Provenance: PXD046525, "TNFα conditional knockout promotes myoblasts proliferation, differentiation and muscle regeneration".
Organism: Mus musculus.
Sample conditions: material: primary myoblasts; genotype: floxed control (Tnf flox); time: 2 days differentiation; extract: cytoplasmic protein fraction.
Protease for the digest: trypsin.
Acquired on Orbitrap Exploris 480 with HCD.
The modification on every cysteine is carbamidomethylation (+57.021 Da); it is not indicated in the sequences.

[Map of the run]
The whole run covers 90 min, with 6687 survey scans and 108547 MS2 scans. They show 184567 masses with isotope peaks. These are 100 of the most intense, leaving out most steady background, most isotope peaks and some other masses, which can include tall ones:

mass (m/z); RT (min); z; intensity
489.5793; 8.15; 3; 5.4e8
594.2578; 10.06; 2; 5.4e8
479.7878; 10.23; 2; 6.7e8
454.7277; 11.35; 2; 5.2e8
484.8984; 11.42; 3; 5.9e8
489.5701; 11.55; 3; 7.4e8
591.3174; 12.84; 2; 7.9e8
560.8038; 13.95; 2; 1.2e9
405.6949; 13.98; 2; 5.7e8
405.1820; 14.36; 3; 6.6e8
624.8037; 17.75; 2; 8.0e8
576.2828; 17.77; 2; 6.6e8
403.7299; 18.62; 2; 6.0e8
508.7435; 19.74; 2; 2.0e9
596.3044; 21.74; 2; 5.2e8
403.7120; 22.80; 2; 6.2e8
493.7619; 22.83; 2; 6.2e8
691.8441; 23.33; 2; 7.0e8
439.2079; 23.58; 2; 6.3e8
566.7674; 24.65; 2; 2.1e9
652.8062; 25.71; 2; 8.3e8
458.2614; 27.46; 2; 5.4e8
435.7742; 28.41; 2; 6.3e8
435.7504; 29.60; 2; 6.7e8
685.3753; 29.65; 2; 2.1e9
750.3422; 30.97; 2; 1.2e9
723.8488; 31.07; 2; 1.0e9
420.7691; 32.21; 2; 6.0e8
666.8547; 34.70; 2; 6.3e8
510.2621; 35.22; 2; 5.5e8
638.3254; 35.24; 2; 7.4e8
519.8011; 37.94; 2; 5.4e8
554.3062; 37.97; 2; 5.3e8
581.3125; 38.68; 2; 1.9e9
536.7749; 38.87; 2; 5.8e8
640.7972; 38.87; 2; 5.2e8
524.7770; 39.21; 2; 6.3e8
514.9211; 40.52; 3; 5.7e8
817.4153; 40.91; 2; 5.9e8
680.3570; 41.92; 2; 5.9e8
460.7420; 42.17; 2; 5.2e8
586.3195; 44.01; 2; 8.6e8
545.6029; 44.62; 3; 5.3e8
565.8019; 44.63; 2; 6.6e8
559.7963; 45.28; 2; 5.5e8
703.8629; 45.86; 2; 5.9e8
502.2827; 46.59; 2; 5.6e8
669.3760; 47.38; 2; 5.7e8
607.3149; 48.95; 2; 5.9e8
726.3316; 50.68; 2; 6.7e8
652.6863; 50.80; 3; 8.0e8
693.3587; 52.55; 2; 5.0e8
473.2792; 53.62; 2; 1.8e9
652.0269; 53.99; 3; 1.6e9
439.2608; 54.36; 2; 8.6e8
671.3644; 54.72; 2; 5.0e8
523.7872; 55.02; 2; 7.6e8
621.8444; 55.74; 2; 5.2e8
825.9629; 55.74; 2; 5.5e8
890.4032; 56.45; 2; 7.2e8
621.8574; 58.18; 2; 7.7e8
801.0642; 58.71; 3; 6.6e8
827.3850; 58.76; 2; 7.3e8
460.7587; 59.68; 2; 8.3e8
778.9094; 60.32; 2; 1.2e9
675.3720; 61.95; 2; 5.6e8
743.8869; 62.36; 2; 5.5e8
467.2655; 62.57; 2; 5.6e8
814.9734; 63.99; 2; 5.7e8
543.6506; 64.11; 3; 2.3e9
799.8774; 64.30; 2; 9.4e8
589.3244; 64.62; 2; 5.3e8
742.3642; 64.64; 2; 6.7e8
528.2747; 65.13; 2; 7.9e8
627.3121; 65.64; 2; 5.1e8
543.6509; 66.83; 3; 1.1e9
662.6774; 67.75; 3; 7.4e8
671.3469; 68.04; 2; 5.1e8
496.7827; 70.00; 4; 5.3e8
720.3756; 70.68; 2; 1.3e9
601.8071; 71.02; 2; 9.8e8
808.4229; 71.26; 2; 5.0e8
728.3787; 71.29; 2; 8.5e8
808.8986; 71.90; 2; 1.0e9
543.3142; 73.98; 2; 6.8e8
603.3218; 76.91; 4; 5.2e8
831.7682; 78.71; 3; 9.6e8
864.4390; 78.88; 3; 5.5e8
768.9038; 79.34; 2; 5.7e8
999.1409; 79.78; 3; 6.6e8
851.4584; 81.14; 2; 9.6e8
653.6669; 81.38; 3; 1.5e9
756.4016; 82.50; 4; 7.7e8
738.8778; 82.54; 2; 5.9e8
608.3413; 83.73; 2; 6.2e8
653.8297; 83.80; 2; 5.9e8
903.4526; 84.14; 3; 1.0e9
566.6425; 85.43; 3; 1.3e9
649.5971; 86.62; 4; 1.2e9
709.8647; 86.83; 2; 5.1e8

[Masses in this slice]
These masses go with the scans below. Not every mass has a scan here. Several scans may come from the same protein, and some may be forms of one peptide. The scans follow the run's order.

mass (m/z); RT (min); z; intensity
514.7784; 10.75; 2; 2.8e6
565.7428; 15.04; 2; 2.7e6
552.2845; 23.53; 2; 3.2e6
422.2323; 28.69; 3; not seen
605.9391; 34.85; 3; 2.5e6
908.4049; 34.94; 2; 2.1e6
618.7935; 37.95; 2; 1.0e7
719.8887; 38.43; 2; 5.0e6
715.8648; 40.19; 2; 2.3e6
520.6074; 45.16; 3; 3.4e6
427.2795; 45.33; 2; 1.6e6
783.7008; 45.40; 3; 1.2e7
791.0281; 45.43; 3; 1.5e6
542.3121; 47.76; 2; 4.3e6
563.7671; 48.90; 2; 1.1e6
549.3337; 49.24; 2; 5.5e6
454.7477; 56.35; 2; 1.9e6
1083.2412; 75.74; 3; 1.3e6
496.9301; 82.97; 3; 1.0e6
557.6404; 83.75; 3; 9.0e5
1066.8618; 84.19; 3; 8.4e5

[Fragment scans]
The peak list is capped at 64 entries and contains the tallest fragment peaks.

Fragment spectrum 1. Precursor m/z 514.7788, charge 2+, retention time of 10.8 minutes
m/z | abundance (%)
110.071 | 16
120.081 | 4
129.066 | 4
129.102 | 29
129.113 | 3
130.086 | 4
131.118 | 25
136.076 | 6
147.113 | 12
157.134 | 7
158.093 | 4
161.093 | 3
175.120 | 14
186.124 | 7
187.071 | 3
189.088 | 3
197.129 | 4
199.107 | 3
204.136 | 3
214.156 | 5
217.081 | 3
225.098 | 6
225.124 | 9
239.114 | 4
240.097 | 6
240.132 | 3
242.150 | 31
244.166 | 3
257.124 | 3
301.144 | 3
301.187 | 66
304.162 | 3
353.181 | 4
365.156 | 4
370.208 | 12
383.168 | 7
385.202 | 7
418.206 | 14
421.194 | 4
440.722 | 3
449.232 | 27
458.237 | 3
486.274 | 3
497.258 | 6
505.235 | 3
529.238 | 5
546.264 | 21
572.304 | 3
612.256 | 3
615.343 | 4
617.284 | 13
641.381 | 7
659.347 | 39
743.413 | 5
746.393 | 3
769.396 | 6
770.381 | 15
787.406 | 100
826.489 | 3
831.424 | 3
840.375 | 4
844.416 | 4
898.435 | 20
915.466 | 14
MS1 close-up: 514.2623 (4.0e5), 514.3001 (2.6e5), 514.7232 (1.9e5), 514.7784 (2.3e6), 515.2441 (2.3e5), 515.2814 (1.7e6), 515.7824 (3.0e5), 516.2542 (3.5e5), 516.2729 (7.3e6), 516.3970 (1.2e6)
Peptide matches: {"IQQLQNER": 0.99}
From: Required for excision 1-B domain-containing protein (Rex1bd, Q9CYZ6)
Interpreted peaks: y1 (175.120) | y2 (304.162) | y3 (418.206) | y4 (546.264) | y5 (659.347) | y6 (787.406) | y7 (915.466) | y7++ (458.237) | b2 (242.150) | b3 (370.208) | y1-NH3 (158.093) | y4-NH3 (529.238) | y6-H2O (769.396) | y6-NH3 (770.381) | y6-H2O++ (385.202) | y7-NH3 (898.435) | y7-H2O++ (449.232) | b2-NH3 (225.124) | b3-NH3 (353.181) | a2 (214.156) | QQ internal (257.124) | imm(R) (129.113)

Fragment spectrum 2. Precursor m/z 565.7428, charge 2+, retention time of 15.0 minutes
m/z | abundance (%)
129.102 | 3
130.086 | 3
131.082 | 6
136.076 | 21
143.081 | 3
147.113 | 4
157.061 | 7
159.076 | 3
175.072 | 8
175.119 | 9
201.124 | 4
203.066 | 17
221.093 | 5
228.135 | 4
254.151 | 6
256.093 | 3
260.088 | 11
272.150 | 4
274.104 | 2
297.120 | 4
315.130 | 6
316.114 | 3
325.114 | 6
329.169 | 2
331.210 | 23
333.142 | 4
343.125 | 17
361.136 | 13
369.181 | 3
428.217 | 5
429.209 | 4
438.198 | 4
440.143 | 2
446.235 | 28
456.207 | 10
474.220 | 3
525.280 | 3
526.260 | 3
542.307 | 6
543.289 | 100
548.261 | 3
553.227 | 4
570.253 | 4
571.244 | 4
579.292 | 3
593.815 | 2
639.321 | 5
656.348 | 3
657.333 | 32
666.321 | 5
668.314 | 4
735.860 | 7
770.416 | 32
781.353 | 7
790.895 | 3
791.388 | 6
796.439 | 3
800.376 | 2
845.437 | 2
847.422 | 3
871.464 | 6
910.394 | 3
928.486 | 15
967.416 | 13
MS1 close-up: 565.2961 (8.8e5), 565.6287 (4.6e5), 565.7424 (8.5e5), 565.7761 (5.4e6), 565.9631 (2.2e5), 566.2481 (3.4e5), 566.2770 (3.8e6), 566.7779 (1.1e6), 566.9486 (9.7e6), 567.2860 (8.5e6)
Peptide matches: {"YGEDSEQFR": 0.90}
From: Renin receptor (Atp6ap2, Q9CYN9)
Interpreted peaks: y1 (175.119) | y4 (579.292) | y5 (666.321) | y6 (781.353) | y7 (910.394) | y8 (967.416) | b2 (221.093) | imm(Y) (136.076)

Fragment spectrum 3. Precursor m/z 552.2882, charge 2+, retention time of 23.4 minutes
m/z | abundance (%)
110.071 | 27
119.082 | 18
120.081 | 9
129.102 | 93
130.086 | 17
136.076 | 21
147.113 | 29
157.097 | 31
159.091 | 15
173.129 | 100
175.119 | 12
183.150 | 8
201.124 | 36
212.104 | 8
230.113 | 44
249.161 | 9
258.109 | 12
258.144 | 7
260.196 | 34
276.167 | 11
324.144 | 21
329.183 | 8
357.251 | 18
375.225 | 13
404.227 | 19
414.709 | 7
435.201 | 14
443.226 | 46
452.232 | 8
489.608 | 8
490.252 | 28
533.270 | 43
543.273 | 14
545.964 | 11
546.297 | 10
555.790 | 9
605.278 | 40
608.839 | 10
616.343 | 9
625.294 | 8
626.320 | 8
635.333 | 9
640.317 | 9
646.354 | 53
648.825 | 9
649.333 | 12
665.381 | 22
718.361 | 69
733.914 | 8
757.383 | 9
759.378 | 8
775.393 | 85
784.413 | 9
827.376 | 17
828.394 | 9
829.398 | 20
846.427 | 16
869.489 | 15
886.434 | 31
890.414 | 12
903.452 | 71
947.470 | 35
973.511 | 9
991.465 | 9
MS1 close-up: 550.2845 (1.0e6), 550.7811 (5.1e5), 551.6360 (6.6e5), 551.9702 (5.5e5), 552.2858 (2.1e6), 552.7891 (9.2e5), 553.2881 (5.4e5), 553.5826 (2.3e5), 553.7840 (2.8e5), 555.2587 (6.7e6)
Peptide matches: {"SLQELEQTR": 0.99}
From: Required for excision 1-B domain-containing protein (Rex1bd, Q9CYZ6)
Interpreted peaks: y1 (175.119) | y2 (276.167) | y3 (404.227) | y4 (533.270) | y5 (646.354) | y6 (775.393) | y7 (903.452) | y7++ (452.232) | b2 (201.124) | b3 (329.183) | y6-H2O (757.383) | y7-NH3 (886.434) | y7-H2O++ (443.226) | a2 (173.129)

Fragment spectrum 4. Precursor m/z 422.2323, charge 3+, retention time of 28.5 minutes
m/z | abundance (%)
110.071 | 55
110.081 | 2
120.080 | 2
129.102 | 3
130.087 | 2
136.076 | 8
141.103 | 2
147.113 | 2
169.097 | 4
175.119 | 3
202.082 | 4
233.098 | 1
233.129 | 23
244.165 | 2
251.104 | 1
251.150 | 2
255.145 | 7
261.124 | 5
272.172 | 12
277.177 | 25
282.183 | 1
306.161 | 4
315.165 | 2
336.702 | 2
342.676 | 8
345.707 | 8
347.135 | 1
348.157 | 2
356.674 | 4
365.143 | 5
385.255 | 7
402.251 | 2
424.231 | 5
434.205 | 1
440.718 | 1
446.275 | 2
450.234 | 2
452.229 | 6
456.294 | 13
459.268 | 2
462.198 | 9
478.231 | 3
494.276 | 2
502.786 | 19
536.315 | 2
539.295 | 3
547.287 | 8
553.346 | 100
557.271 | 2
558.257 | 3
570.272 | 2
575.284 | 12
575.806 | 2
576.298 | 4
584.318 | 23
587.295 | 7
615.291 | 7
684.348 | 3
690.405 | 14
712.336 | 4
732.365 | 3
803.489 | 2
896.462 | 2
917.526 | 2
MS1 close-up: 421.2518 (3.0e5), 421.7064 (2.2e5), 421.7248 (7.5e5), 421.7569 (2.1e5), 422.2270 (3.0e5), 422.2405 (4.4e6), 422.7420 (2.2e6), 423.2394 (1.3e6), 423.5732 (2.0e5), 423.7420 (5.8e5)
Peptide matches: {"PYSNLHPAIPR": 0.90}
Interpreted peaks: y1 (175.119) | y2 (272.172) | y3 (385.255) | y4 (456.294) | y5 (553.346) | y5++ (277.177) | y6 (690.405) | y6++ (345.707) | y7 (803.489) | y7++ (402.251) | y8 (917.526) | y8++ (459.268) | y9++ (502.786) | y10++ (584.318) | b2 (261.124) | b3 (348.157) | b4 (462.198) | b5 (575.284) | b6 (712.336) | b6++ (356.674) | b8++ (440.718) | y2-NH3 (255.145) | y5-NH3 (536.315) | y9-NH3++ (494.276) | y10-NH3++ (575.806) | b5-H2O (557.271) | b5-NH3 (558.257) | a2 (233.129) | a4 (434.205) | a5 (547.287) | a6 (684.348) | PA-CO internal (141.103) | PA internal (169.097) | SN internal (202.082) | YS internal (251.104) | LH internal (251.150) | PAI internal (282.183) | SNL internal (315.165) | YSN-H2O internal (347.135) | YSN internal (365.143) | SNLH internal (452.229) | YSNL internal (478.231) | imm(H) (110.071) | imm(Y) (136.076)

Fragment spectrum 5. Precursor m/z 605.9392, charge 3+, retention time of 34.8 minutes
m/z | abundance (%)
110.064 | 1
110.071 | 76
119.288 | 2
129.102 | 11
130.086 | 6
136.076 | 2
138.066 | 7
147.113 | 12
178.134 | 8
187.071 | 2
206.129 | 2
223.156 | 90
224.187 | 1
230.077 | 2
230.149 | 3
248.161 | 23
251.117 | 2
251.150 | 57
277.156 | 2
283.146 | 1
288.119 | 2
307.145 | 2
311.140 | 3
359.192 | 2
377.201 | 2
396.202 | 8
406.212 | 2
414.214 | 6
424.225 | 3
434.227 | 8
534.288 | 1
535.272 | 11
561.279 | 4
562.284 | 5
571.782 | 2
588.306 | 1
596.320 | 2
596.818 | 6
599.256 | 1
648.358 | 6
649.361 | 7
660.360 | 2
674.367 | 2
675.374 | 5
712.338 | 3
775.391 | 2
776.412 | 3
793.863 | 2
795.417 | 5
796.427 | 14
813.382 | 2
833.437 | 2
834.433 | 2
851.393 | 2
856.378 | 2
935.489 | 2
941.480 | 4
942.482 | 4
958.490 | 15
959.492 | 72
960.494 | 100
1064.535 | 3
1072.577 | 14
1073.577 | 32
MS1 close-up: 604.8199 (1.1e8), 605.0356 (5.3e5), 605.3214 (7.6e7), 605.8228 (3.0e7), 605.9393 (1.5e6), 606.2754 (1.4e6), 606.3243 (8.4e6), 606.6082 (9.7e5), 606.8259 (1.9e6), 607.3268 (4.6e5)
Peptide matches: {"NDGNCIHMVDN(deam)GIVEK": 0.55}
From: Rap1 GTPase-GDP dissociation stimulator 1 (Rap1gds1, E9Q912), if the peptide is right
Interpreted peaks: y1 (147.113) | y6 (660.360) | y7 (775.391) | y10++ (571.782) | y14++ (793.863) | y15++ (851.393) | b2 (230.077) | y1-H2O (129.102) | y1-NH3 (130.086) | imm(H) (110.071)

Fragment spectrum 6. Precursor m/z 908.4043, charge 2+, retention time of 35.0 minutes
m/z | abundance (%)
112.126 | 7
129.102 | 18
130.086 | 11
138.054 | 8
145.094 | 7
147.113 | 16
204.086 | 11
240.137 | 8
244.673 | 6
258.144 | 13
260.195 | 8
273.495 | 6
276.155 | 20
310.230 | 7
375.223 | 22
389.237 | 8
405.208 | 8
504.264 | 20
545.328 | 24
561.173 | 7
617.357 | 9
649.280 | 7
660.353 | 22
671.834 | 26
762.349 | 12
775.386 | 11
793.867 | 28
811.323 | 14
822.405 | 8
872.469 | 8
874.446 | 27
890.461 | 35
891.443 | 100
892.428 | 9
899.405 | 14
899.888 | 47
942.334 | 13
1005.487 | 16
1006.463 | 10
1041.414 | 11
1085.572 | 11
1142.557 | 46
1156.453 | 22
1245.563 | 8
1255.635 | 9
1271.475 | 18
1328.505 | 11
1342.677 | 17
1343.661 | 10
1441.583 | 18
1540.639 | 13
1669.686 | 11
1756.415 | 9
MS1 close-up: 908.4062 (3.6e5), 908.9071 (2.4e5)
Peptide matches: {"NDGNCIHMVDN(deam)GIVEK": 0.99}
From: Rap1 GTPase-GDP dissociation stimulator 1 (Rap1gds1, E9Q912)
Interpreted peaks: y1 (147.113) | y2 (276.155) | y3 (375.223) | y5 (545.328) | y6 (660.353) | y7 (775.386) | y8 (874.446) | y9 (1005.487) | y10 (1142.557) | y11 (1255.635) | y14++ (793.867) | b5 (561.173) | b7 (811.323) | b9 (1041.414) | b10 (1156.453) | b11 (1271.475) | b12 (1328.505) | b13 (1441.583) | b14 (1540.639) | b15 (1669.686) | y1-H2O (129.102) | y1-NH3 (130.086) | y2-H2O (258.144) | prec-H2O++ (899.405) | prec-NH3++ (899.888)

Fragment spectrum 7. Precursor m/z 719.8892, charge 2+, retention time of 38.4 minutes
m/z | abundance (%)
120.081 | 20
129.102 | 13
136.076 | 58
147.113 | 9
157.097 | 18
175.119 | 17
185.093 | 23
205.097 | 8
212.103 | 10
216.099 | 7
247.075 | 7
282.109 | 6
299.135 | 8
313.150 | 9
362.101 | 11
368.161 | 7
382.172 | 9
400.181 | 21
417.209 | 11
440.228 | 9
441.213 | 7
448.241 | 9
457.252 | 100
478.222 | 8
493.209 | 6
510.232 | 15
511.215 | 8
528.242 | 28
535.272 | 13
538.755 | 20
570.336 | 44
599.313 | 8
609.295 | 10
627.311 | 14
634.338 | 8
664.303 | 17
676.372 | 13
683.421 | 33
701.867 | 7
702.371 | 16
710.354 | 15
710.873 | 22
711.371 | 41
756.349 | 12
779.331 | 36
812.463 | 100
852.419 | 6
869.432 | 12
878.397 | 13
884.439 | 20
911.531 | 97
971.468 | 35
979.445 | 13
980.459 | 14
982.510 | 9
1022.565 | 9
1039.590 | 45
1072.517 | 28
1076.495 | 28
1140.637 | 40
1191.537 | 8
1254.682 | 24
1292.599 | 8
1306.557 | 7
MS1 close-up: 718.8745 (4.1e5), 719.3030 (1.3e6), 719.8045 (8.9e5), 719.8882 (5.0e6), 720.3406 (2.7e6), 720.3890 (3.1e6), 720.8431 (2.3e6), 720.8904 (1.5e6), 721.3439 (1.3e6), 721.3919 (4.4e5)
Peptide matches: {"SPNTQVEILPQGR": 0.99}
From: Macrophage-capping protein (Capg, P24452)
Interpreted peaks: y1 (175.119) | y4 (457.252) | y5 (570.336) | y6 (683.421) | y7 (812.463) | y8 (911.531) | y9 (1039.590) | y10 (1140.637) | y11 (1254.682) | y12++ (676.372) | b2 (185.093) | b3 (299.135) | b4 (400.181) | b5 (528.242) | b6 (627.311) | b7 (756.349) | b8 (869.432) | y4-NH3 (440.228) | y9-NH3 (1022.565) | b3-NH3 (282.109) | b4-H2O (382.172) | b5-H2O (510.232) | b5-NH3 (511.215) | b6-H2O (609.295) | a2 (157.097) | a6 (599.313) | prec-NH3++ (711.371) | PN internal (212.103) | NT internal (216.099) | PNT internal (313.150) | PNTQ internal (441.213)

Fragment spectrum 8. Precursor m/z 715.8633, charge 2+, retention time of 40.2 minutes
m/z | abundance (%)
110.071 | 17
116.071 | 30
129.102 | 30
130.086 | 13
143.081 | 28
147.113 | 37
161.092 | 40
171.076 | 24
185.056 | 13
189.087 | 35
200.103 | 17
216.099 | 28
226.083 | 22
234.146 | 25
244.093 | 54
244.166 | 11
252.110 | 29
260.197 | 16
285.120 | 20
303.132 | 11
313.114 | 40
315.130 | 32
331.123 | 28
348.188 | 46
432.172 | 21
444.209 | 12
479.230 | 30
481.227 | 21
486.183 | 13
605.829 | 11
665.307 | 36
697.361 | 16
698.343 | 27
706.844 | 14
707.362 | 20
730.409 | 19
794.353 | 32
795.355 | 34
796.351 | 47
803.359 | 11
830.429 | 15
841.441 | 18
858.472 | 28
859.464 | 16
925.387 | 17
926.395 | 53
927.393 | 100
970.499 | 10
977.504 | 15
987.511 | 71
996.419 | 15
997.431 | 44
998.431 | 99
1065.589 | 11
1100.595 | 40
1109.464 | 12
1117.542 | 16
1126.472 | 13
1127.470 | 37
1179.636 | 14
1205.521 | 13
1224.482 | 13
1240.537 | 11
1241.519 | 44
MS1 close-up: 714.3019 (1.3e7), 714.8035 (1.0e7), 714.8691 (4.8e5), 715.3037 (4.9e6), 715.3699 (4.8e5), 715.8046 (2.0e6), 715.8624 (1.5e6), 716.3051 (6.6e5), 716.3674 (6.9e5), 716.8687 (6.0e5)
Peptide matches: {"N(deam)SQLEQENNLLK": 0.99}
From: TSC22 domain family protein 1 (Tsc22d1, P62500)
Interpreted peaks: y1 (147.113) | y2 (260.197) | y6 (730.409) | y7 (858.472) | y8 (987.511) | y9 (1100.595) | b3 (331.123) | b4 (444.209) | y1-H2O (129.102) | y1-NH3 (130.086) | y7-NH3 (841.441) | y10-H2O++ (605.829) | b2-H2O (185.056) | b3-H2O (313.114) | a3 (303.132)

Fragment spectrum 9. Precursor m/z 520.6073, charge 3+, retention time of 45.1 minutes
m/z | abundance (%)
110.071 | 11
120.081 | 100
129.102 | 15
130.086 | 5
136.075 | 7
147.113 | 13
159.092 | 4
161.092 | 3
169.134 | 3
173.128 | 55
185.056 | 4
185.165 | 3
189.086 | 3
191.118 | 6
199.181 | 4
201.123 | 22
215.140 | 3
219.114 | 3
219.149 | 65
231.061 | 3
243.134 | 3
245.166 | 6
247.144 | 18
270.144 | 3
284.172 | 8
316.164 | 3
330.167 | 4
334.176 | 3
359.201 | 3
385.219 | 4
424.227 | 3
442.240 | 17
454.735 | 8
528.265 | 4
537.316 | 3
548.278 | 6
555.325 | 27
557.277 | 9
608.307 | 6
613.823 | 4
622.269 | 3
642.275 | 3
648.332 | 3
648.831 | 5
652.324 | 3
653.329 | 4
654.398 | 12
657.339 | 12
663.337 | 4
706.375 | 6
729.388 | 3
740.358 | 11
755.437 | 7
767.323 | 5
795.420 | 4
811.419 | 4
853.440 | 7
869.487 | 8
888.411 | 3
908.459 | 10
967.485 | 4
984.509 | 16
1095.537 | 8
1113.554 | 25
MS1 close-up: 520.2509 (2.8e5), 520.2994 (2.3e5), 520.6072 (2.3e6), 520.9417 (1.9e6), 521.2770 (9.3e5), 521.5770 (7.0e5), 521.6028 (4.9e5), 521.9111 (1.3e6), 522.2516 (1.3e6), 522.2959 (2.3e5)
Peptide matches: {"FVSIEDNTVLGTHK": 0.99}
From: Mitochondrial tRNA-specific 2-thiouridylase 1 (Trmu, Q9DAT5)
Interpreted peaks: y1 (147.113) | y2 (284.172) | y3 (385.219) | y4 (442.240) | y5 (555.325) | y6 (654.398) | y7 (755.437) | y8 (869.487) | y9 (984.509) | y10 (1113.554) | y10++ (557.277) | y11++ (613.823) | y12++ (657.339) | b2 (247.144) | b3 (334.176) | y1-H2O (129.102) | y1-NH3 (130.086) | y4-H2O (424.227) | y5-H2O (537.316) | y9-NH3 (967.485) | y10-H2O (1095.537) | y10-H2O++ (548.278) | y12-H2O++ (648.332) | y12-NH3++ (648.831) | b3-H2O (316.164) | b8-H2O (888.411) | a2 (219.149) | SI-CO internal (173.128) | SI internal (201.123) | IE-CO internal (215.140) | IE internal (243.134) | SIE internal (330.167) | imm(H) (110.071) | imm(F) (120.081)

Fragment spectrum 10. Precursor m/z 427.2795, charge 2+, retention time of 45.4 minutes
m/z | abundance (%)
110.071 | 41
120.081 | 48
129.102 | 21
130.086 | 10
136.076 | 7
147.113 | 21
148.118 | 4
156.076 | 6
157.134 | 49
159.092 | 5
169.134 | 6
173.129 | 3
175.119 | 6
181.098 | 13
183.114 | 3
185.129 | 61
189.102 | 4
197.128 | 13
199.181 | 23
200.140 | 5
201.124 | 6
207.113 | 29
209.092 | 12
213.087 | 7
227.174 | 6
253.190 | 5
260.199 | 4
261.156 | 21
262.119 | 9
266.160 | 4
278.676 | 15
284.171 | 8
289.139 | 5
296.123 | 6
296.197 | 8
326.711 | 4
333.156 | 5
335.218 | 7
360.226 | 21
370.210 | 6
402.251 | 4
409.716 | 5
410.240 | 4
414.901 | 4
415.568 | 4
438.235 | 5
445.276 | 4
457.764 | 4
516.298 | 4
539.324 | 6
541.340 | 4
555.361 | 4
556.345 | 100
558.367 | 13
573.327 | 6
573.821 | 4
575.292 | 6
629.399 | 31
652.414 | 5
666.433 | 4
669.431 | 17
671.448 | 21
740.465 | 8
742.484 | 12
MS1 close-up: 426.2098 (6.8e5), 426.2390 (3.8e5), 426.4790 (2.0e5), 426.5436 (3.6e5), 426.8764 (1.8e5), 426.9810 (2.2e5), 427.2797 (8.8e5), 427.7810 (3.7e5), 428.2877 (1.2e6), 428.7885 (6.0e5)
Peptide matches: {"LAIPVVNK": 0.99}
From: Rap1 GTPase-GDP dissociation stimulator 1 (Rap1gds1, E9Q912)
Interpreted peaks: y1 (147.113) | y2 (261.156) | y3 (360.226) | y5 (556.345) | y5++ (278.676) | y6 (669.431) | y6++ (335.218) | y7 (740.465) | b2 (185.129) | y1-H2O (129.102) | y1-NH3 (130.086) | y5-NH3 (539.324) | a2 (157.134) | PV-CO internal (169.134) | PV internal (197.128) | PVV internal (296.197) | PVVN internal (410.240)

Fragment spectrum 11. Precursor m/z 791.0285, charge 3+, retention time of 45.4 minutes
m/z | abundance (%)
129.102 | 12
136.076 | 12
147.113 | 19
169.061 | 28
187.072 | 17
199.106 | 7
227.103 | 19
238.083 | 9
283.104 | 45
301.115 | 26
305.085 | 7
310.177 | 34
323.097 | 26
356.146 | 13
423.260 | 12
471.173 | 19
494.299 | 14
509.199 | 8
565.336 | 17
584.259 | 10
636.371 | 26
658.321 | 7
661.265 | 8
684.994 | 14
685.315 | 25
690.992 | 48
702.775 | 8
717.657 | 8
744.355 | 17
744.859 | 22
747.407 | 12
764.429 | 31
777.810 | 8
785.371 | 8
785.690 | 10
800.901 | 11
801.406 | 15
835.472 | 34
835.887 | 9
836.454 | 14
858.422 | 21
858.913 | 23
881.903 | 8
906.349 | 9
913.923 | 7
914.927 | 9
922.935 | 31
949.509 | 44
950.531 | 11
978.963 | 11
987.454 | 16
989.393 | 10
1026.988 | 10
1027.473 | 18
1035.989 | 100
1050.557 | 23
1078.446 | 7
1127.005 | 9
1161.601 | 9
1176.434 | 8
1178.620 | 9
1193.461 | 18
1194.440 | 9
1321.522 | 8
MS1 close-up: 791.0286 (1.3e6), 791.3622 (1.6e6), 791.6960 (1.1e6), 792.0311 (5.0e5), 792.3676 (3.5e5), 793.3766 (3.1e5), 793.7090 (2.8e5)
Peptide matches: {"EGNPEEDITADQTNAQAAALYK with a sodium ion in place of a proton (+21.982 Da); the site is not settled": 0.90}
From: a variant or close relative of Macrophage-capping protein (Capg, P24452)
Interpreted peaks: y1 (147.113) | y2 (310.177) | y3 (423.260) | y4 (494.299) | y5 (565.336) | y6 (636.371) | y7 (764.429) | y8 (835.472) | y9 (949.509) | y10 (1050.557) | y11 (1178.620) | y12++ (658.321) | y14++ (744.355) | y15++ (800.901) | y16++ (858.422) | y17++ (922.935) | y18++ (987.454) | y19++ (1035.989) | y19+++ (690.992) | b2 (187.072) | b3 (301.115) | b11 (1193.461) | b12 (1321.522) | y1-H2O (129.102) | y7-NH3 (747.407) | y11-NH3 (1161.601) | y13-NH3++ (685.315) | y17-H2O++ (913.923) | y18-NH3++ (978.963) | y19-H2O++ (1026.988) | y19-NH3++ (1027.473) | b2-H2O (169.061) | b3-H2O (283.104) | b5-H2O (509.199) | b11-NH3 (1176.434) | PE-CO internal (199.106) | PE internal (227.103) | PEE internal (356.146) | PEED internal (471.173) | PEEDI internal (584.259) | imm(Y) (136.076) | y14++ 13C (744.859) | y15++ 13C (801.406)

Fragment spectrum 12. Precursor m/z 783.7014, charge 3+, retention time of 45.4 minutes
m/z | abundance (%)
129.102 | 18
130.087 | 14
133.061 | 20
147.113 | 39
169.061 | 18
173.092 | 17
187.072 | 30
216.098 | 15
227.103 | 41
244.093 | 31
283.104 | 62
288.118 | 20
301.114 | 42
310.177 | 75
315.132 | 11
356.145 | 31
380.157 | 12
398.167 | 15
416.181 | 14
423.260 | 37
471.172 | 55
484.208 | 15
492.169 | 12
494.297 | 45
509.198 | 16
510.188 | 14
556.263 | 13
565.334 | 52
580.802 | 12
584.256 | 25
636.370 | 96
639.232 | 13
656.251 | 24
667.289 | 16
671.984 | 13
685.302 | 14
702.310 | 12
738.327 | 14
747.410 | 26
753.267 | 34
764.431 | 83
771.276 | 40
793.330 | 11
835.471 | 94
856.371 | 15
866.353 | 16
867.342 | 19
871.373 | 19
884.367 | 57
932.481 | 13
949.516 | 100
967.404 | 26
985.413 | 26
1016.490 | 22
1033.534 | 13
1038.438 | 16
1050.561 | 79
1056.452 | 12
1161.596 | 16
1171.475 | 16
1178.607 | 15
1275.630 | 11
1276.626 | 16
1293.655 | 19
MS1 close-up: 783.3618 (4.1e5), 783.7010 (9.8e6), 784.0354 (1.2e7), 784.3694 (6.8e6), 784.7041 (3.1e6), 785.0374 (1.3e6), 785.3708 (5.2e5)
Against scan 11, the neutral mass is about 21.98 Da lighter. Shared peaks include scan 11's y4, y5, y6, y7, y8, y9, y10 and y11. Moved by the same mass: that scan's b11 to 1171.475.
Peptide matches: {"EGNPEEDITADQTNAQAAALYK": 0.99}
From: a variant or close relative of Macrophage-capping protein (Capg, P24452)
Interpreted peaks: y1 (147.113) | y2 (310.177) | y3 (423.260) | y4 (494.297) | y5 (565.334) | y6 (636.370) | y7 (764.431) | y8 (835.471) | y9 (949.516) | y10 (1050.561) | y11 (1178.607) | y12 (1293.655) | b2 (187.072) | b3 (301.114) | b4 (398.167) | b6 (656.251) | b7 (771.276) | b8 (884.367) | b9 (985.413) | b10 (1056.452) | b11 (1171.475) | y1-H2O (129.102) | y1-NH3 (130.087) | y7-NH3 (747.410) | y9-NH3 (932.481) | y10-NH3 (1033.534) | y11-NH3 (1161.596) | y11-H2O++ (580.802) | y12-H2O (1275.630) | y12-NH3 (1276.626) | y19-NH3++ (1016.490) | b2-H2O (169.061) | b3-H2O (283.104) | b4-H2O (380.157) | b5-H2O (509.198) | b5-NH3 (510.188) | b6-NH3 (639.232) | b7-H2O (753.267) | b8-H2O (866.353) | b8-NH3 (867.342) | b9-H2O (967.404) | b10-H2O (1038.438) | a8 (856.371) | TA internal (173.092) | TN internal (216.098) | PE internal (227.103) | DQ internal (244.093) | TAD internal (288.118) | ADQ internal (315.132) | PEE internal (356.145) | TADQ internal (416.181) | PEED internal (471.172) | PEEDI internal (584.256) | PEEDIT internal (685.302)

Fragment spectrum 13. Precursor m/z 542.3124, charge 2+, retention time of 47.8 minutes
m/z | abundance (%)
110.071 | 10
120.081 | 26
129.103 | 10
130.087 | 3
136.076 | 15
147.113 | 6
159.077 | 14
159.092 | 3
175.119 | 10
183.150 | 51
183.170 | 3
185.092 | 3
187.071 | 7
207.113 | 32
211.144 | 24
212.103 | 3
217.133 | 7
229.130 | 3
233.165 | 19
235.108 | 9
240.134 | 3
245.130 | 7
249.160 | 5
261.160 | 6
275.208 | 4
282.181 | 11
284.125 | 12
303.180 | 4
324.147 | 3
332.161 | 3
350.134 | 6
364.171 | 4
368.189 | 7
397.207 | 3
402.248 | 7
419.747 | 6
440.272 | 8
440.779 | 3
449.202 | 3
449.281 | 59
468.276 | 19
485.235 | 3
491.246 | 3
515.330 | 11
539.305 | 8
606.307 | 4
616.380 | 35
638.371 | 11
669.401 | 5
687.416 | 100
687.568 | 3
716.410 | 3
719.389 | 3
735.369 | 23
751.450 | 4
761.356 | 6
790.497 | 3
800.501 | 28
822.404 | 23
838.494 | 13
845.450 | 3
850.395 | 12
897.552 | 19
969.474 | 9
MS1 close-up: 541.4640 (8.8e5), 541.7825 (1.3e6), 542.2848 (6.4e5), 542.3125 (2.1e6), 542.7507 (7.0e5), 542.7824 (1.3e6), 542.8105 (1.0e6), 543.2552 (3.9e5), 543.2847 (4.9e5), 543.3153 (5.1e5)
Peptide matches: {"DAPIATLVQR": 0.99}
From: Required for excision 1-B domain-containing protein (Rex1bd, Q9CYZ6)
Interpreted peaks: y1 (175.119) | y2 (303.180) | y3 (402.248) | y4 (515.330) | y5 (616.380) | y6 (687.416) | y7 (800.501) | y8 (897.552) | y8++ (449.281) | b2 (187.071) | b3 (284.125) | b4 (397.207) | y6-H2O (669.401) | y8-H2O++ (440.272) | a2 (159.077) | PI-CO internal (183.150) | PI internal (211.144) | API internal (282.181)

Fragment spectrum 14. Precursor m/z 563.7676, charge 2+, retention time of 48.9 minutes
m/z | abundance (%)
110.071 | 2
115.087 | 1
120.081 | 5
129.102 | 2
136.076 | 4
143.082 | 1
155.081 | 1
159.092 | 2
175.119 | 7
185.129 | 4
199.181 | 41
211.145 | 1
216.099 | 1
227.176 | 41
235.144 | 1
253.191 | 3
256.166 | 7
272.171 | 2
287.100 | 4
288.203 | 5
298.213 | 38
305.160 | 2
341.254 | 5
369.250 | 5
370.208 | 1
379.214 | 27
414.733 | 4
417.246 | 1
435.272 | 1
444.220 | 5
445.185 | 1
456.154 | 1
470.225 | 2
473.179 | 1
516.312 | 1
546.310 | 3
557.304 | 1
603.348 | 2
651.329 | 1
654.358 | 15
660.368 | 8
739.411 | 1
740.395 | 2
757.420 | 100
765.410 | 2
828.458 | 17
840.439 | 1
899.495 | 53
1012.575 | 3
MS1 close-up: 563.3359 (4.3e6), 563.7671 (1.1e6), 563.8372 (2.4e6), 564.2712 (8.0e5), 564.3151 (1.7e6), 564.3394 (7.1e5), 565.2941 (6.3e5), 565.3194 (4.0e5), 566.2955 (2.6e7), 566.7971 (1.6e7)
Peptide matches: {"N(deam)GNWPIPGDR": 0.60, "NGN(deam)WPIPGDR": 0.15}
These differ only in where the modification sits.
From: Renin receptor (Atp6ap2, Q9CYN9), if the peptide is right
Interpreted peaks, taking the likeliest candidate: y1 (175.119) | y4 (444.220) | y5 (557.304) | y6 (654.358) | y7 (840.439) | b3 (287.100) | b4 (473.179) | b4-NH3 (456.154) | a4 (445.185) | imm(W) (159.092)

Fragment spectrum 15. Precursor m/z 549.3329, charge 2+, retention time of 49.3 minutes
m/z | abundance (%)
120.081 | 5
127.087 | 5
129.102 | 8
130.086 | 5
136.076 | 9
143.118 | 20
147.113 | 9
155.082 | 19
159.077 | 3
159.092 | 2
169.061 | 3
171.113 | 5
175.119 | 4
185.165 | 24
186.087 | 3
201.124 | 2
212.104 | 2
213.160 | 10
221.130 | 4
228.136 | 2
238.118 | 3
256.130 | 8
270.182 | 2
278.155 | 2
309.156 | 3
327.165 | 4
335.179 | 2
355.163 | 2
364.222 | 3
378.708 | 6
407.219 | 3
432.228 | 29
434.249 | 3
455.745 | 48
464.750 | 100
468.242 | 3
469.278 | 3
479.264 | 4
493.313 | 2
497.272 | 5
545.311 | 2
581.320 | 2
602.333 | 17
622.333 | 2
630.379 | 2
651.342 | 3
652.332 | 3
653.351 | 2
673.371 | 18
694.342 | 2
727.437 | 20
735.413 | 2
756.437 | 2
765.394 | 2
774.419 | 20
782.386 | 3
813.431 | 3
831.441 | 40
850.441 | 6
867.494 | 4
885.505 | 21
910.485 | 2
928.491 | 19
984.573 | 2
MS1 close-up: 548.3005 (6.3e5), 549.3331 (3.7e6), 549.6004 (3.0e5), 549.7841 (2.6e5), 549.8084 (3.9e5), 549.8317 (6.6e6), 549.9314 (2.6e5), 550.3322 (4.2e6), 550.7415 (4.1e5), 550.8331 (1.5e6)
Peptide matches: {"LVGTPGAELLK": 0.99}
From: Mitogen-activated protein kinase 14 (Mapk14, P47811)
Interpreted peaks: y1 (147.113) | y6 (630.379) | y7 (727.437) | y7++ (364.222) | y9 (885.505) | y10 (984.573) | b2 (213.160) | b3 (270.182) | y1-H2O (129.102) | y1-NH3 (130.086) | y9-H2O (867.494) | y9-H2O++ (434.249) | a2 (185.165)
Probable co-eluting peptide: GLPGTAGLPGMK (2+, m/z 549.80): b2 (171.113) | y2 (278.155) | y4 (432.228) | b6 (497.272) | y5 (545.311) | y6 (602.333) | y7 (673.371) | y8 (774.419) | y9 (831.441) | y10 (928.491)

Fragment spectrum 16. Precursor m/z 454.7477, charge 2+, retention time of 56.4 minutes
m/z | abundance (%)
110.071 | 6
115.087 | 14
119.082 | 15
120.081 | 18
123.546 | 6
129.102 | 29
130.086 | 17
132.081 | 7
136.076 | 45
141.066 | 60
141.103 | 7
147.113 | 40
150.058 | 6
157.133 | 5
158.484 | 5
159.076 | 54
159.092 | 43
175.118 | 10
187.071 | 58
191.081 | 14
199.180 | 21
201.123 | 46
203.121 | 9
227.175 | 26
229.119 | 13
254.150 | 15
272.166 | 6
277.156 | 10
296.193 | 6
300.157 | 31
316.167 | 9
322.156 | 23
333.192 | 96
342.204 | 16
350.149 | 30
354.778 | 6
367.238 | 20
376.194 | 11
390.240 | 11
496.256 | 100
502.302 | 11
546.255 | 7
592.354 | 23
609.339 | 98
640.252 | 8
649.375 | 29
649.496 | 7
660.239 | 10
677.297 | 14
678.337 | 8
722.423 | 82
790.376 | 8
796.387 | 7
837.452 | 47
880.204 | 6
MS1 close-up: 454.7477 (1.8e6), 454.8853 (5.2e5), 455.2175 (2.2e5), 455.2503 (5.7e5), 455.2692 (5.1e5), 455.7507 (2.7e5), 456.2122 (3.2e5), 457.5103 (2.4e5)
Peptide matches: {"ADLLYWK": 0.99}
From: Reticulon-2 (Rtn2, O70622)
Interpreted peaks: y1 (147.113) | y2 (333.192) | y3 (496.256) | y4 (609.339) | y5 (722.423) | y6 (837.452) | b2 (187.071) | b3 (300.157) | y1-H2O (129.102) | y1-NH3 (130.086) | y2-NH3 (316.167) | a2 (159.076) | LL-CO internal (199.180) | DL-CO internal (201.123) | LL internal (227.175) | DL internal (229.119) | LY internal (277.156) | YW-CO internal (322.156) | DLL internal (342.204) | YW internal (350.149) | LLY internal (390.240) | imm(Y) (136.076) | imm(W) (159.092)

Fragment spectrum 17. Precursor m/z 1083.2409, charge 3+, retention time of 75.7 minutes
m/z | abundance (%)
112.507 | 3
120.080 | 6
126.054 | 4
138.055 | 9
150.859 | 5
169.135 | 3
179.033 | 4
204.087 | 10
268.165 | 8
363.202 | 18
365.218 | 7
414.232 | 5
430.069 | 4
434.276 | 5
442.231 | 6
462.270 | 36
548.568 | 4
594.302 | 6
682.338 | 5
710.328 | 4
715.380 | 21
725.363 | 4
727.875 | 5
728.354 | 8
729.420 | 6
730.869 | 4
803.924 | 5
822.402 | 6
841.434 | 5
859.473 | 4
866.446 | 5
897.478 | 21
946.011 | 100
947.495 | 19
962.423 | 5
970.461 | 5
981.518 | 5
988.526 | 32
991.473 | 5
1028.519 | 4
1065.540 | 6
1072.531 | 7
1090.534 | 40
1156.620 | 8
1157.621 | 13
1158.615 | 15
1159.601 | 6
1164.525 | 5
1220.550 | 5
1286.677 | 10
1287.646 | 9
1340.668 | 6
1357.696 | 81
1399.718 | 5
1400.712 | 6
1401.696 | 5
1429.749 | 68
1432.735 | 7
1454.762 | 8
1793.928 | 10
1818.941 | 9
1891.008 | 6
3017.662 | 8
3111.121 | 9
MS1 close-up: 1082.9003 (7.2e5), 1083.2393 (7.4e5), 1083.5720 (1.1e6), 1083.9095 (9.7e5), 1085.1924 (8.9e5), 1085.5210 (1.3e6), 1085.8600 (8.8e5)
Peptide matches: {"KLSTTGSSDGGVPVAPPPAVPSSGLPASVMTNIR": 0.90}
From: TSC22 domain family protein 1 (Tsc22d1, P62500)
Interpreted peaks: y9 (988.526) | y11 (1158.615) | y14 (1429.749) | y14++ (715.380) | y18 (1793.928) | y18++ (897.478) | y19 (1891.008) | y19++ (946.011) | y20++ (981.518) | y24++ (1157.621) | b11 (991.473) | b12 (1090.534) | b13++ (594.302) | b14 (1286.677) | b15 (1357.696) | b16 (1454.762) | b16++ (727.875) | b20 (1818.941) | y30-H2O++ (1400.712) | b12-H2O (1072.531) | b15-NH3 (1340.668) | b24-NH3++ (1065.540) | PVA internal (268.165) | APPP internal (363.202) | PVAP internal (365.218) | PSSGL internal (442.231) | PVAPP internal (462.270)

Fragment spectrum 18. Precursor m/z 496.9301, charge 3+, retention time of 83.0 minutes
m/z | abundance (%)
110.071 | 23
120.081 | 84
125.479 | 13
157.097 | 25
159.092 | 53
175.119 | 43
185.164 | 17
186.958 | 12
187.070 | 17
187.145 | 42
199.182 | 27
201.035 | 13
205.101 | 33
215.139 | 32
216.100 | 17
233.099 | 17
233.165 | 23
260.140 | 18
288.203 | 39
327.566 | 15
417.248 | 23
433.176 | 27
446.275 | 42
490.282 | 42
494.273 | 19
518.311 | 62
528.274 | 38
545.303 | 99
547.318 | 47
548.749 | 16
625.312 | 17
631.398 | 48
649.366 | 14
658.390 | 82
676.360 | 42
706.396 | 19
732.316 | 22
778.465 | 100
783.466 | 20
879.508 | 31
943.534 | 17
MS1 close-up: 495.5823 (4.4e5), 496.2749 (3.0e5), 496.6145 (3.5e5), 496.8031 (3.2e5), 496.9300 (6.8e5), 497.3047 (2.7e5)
Peptide matches: {"TMEAIGEVLQELR": 0.99}
From: Required for excision 1-B domain-containing protein (Rex1bd, Q9CYZ6)
Interpreted peaks: y1 (175.119) | y2 (288.203) | y3 (417.248) | y4 (545.303) | y5 (658.390) | y8 (943.534) | b2 (233.099) | b4 (433.176) | b7 (732.316) | y4-NH3 (528.274) | a2 (205.101)

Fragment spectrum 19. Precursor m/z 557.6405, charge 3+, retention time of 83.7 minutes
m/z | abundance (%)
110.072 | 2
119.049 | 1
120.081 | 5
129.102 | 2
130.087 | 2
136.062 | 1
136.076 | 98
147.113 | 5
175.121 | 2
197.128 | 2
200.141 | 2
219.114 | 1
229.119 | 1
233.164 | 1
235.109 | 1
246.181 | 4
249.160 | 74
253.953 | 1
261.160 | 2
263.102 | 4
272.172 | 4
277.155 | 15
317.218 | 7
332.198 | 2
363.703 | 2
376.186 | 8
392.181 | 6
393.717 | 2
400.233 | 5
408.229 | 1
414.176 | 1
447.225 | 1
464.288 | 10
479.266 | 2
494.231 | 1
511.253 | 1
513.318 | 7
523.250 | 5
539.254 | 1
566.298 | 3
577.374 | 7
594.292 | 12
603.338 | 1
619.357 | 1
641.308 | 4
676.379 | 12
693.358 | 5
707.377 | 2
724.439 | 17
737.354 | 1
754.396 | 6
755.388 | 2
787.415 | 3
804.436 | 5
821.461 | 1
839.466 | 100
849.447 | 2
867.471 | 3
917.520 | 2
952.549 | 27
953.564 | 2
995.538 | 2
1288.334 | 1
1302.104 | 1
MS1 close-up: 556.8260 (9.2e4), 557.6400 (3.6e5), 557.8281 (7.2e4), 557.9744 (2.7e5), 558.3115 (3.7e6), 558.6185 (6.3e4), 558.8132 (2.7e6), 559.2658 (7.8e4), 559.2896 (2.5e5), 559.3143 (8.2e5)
Peptide matches: {"NLEHFLLQYLQPR": 0.99}
From: Mitochondrial tRNA-specific 2-thiouridylase 1 (Trmu, Q9DAT5)
Interpreted peaks: y1 (175.121) | y2 (272.172) | y3 (400.233) | y4 (513.318) | y5 (676.379) | y6 (804.436) | y7 (917.520) | b4 (494.231) | b5 (641.308) | b6 (754.396) | b7 (867.471) | b8 (995.538) | y6-NH3 (787.415) | b6-NH3 (737.354) | b7-H2O (849.447) | a2 (200.141) | EHF internal (414.176) | imm(H) (110.072) | imm(F) (120.081) | imm(Y) (136.076)

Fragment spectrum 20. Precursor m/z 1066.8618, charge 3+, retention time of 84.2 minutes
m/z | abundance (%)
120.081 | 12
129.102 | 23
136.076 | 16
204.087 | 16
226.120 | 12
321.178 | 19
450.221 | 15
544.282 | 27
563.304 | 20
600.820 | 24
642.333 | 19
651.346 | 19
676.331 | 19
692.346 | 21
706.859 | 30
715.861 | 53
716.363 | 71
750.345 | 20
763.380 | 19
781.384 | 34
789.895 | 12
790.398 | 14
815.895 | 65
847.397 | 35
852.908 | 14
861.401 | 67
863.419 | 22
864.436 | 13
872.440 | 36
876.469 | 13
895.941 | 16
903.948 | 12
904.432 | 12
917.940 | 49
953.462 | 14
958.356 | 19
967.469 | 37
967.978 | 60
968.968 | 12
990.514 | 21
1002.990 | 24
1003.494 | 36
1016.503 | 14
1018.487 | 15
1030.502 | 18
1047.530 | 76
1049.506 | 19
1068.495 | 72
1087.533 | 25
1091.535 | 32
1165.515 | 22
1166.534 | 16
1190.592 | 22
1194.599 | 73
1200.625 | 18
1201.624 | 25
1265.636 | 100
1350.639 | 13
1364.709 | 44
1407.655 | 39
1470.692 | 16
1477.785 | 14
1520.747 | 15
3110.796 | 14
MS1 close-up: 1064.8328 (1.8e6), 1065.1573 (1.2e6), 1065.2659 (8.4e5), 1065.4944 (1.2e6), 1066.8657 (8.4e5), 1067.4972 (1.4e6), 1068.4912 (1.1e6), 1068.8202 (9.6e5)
Peptide matches: {"LLGIHCHNAALTEMCLVAFGNLAELESSK": 0.99}
From: Rap1 GTPase-GDP dissociation stimulator 1 (Rap1gds1, E9Q912)
Interpreted peaks: y3 (321.178) | y4 (450.221) | y5 (563.304) | y6 (692.346) | y7 (763.380) | y8 (876.469) | y9 (990.514) | y10 (1047.530) | y11 (1194.599) | y12 (1265.636) | y13 (1364.709) | y14 (1477.785) | b9 (1016.503) | b10 (1087.533) | b10++ (544.282) | b11 (1200.625) | b11++ (600.820) | b12++ (651.346) | b13++ (715.861) | b14++ (781.384) | b15++ (861.401) | b16++ (917.940) | b17++ (967.469) | b18++ (1002.990) | y1-H2O (129.102) | y10-NH3 (1030.502) | b12-H2O++ (642.333) | b13-H2O++ (706.859) | imm(F) (120.081) | b13++ 13C (716.363) | b17++ 13C (967.978) | b18++ 13C (1003.494) | b11 13C (1201.624)

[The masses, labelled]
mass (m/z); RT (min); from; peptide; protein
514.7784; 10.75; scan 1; IQQLQNER; Rex1bd
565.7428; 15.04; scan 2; YGEDSEQFR; Atp6ap2
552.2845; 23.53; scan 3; SLQELEQTR; Rex1bd
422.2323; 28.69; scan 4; PYSNLHPAIPR; -
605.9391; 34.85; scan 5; NDGNCIHMVDN(deam)GIVEK (uncertain); Rap1gds1, if the peptide is right
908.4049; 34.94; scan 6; NDGNCIHMVDN(deam)GIVEK; Rap1gds1
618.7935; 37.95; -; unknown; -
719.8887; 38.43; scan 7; SPNTQVEILPQGR; Capg
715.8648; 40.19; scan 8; N(deam)SQLEQENNLLK; Tsc22d1
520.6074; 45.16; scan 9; FVSIEDNTVLGTHK; Trmu
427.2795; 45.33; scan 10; LAIPVVNK; Rap1gds1
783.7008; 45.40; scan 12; EGNPEEDITADQTNAQAAALYK; a variant or close relative of Capg
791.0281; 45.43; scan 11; EGNPEEDITADQTNAQAAALYK, carrying a sodium ion in place of a proton (+21.982 Da) at an undetermined site; a variant or close relative of Capg
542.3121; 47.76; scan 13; DAPIATLVQR; Rex1bd
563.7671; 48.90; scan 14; N(deam)GNWPIPGDR (uncertain); Atp6ap2, if the peptide is right
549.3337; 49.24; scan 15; LVGTPGAELLK; Mapk14
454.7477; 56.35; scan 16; ADLLYWK; Rtn2
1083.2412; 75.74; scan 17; KLSTTGSSDGGVPVAPPPAVPSSGLPASVMTNIR; Tsc22d1
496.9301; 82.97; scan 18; TMEAIGEVLQELR; Rex1bd
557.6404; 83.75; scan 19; NLEHFLLQYLQPR; Trmu
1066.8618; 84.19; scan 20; LLGIHCHNAALTEMCLVAFGNLAELESSK; Rap1gds1

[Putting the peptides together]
- Scans 1, 3, 13 and 18: 4 peptides of Required for excision 1-B domain-containing protein (Rex1bd, Q9CYZ6). These scans cover residues 26-43, 109-117 and 150-162 of its 169 residues.
- Scans 6, 10 and 20: 3 peptides of Rap1 GTPase-GDP dissociation stimulator 1 (Rap1gds1, E9Q912). These scans cover residues 188-216, 346-361 and 388-395 of its 607 residues. Scan 5 may belong here too.
- Scans 7, 11 and 12: 2 peptides of Macrophage-capping protein (Capg, P24452) or of its close relatives.
- Scans 8 and 17: 2 peptides of TSC22 domain family protein 1 (Tsc22d1, P62500). These scans cover residues 261-294 and 1021-1032 of its 1077 residues.
- Scans 9 and 19: 2 peptides of Mitochondrial tRNA-specific 2-thiouridylase 1 (Trmu, Q9DAT5). These scans cover residues 228-240 and 244-257 of its 417 residues.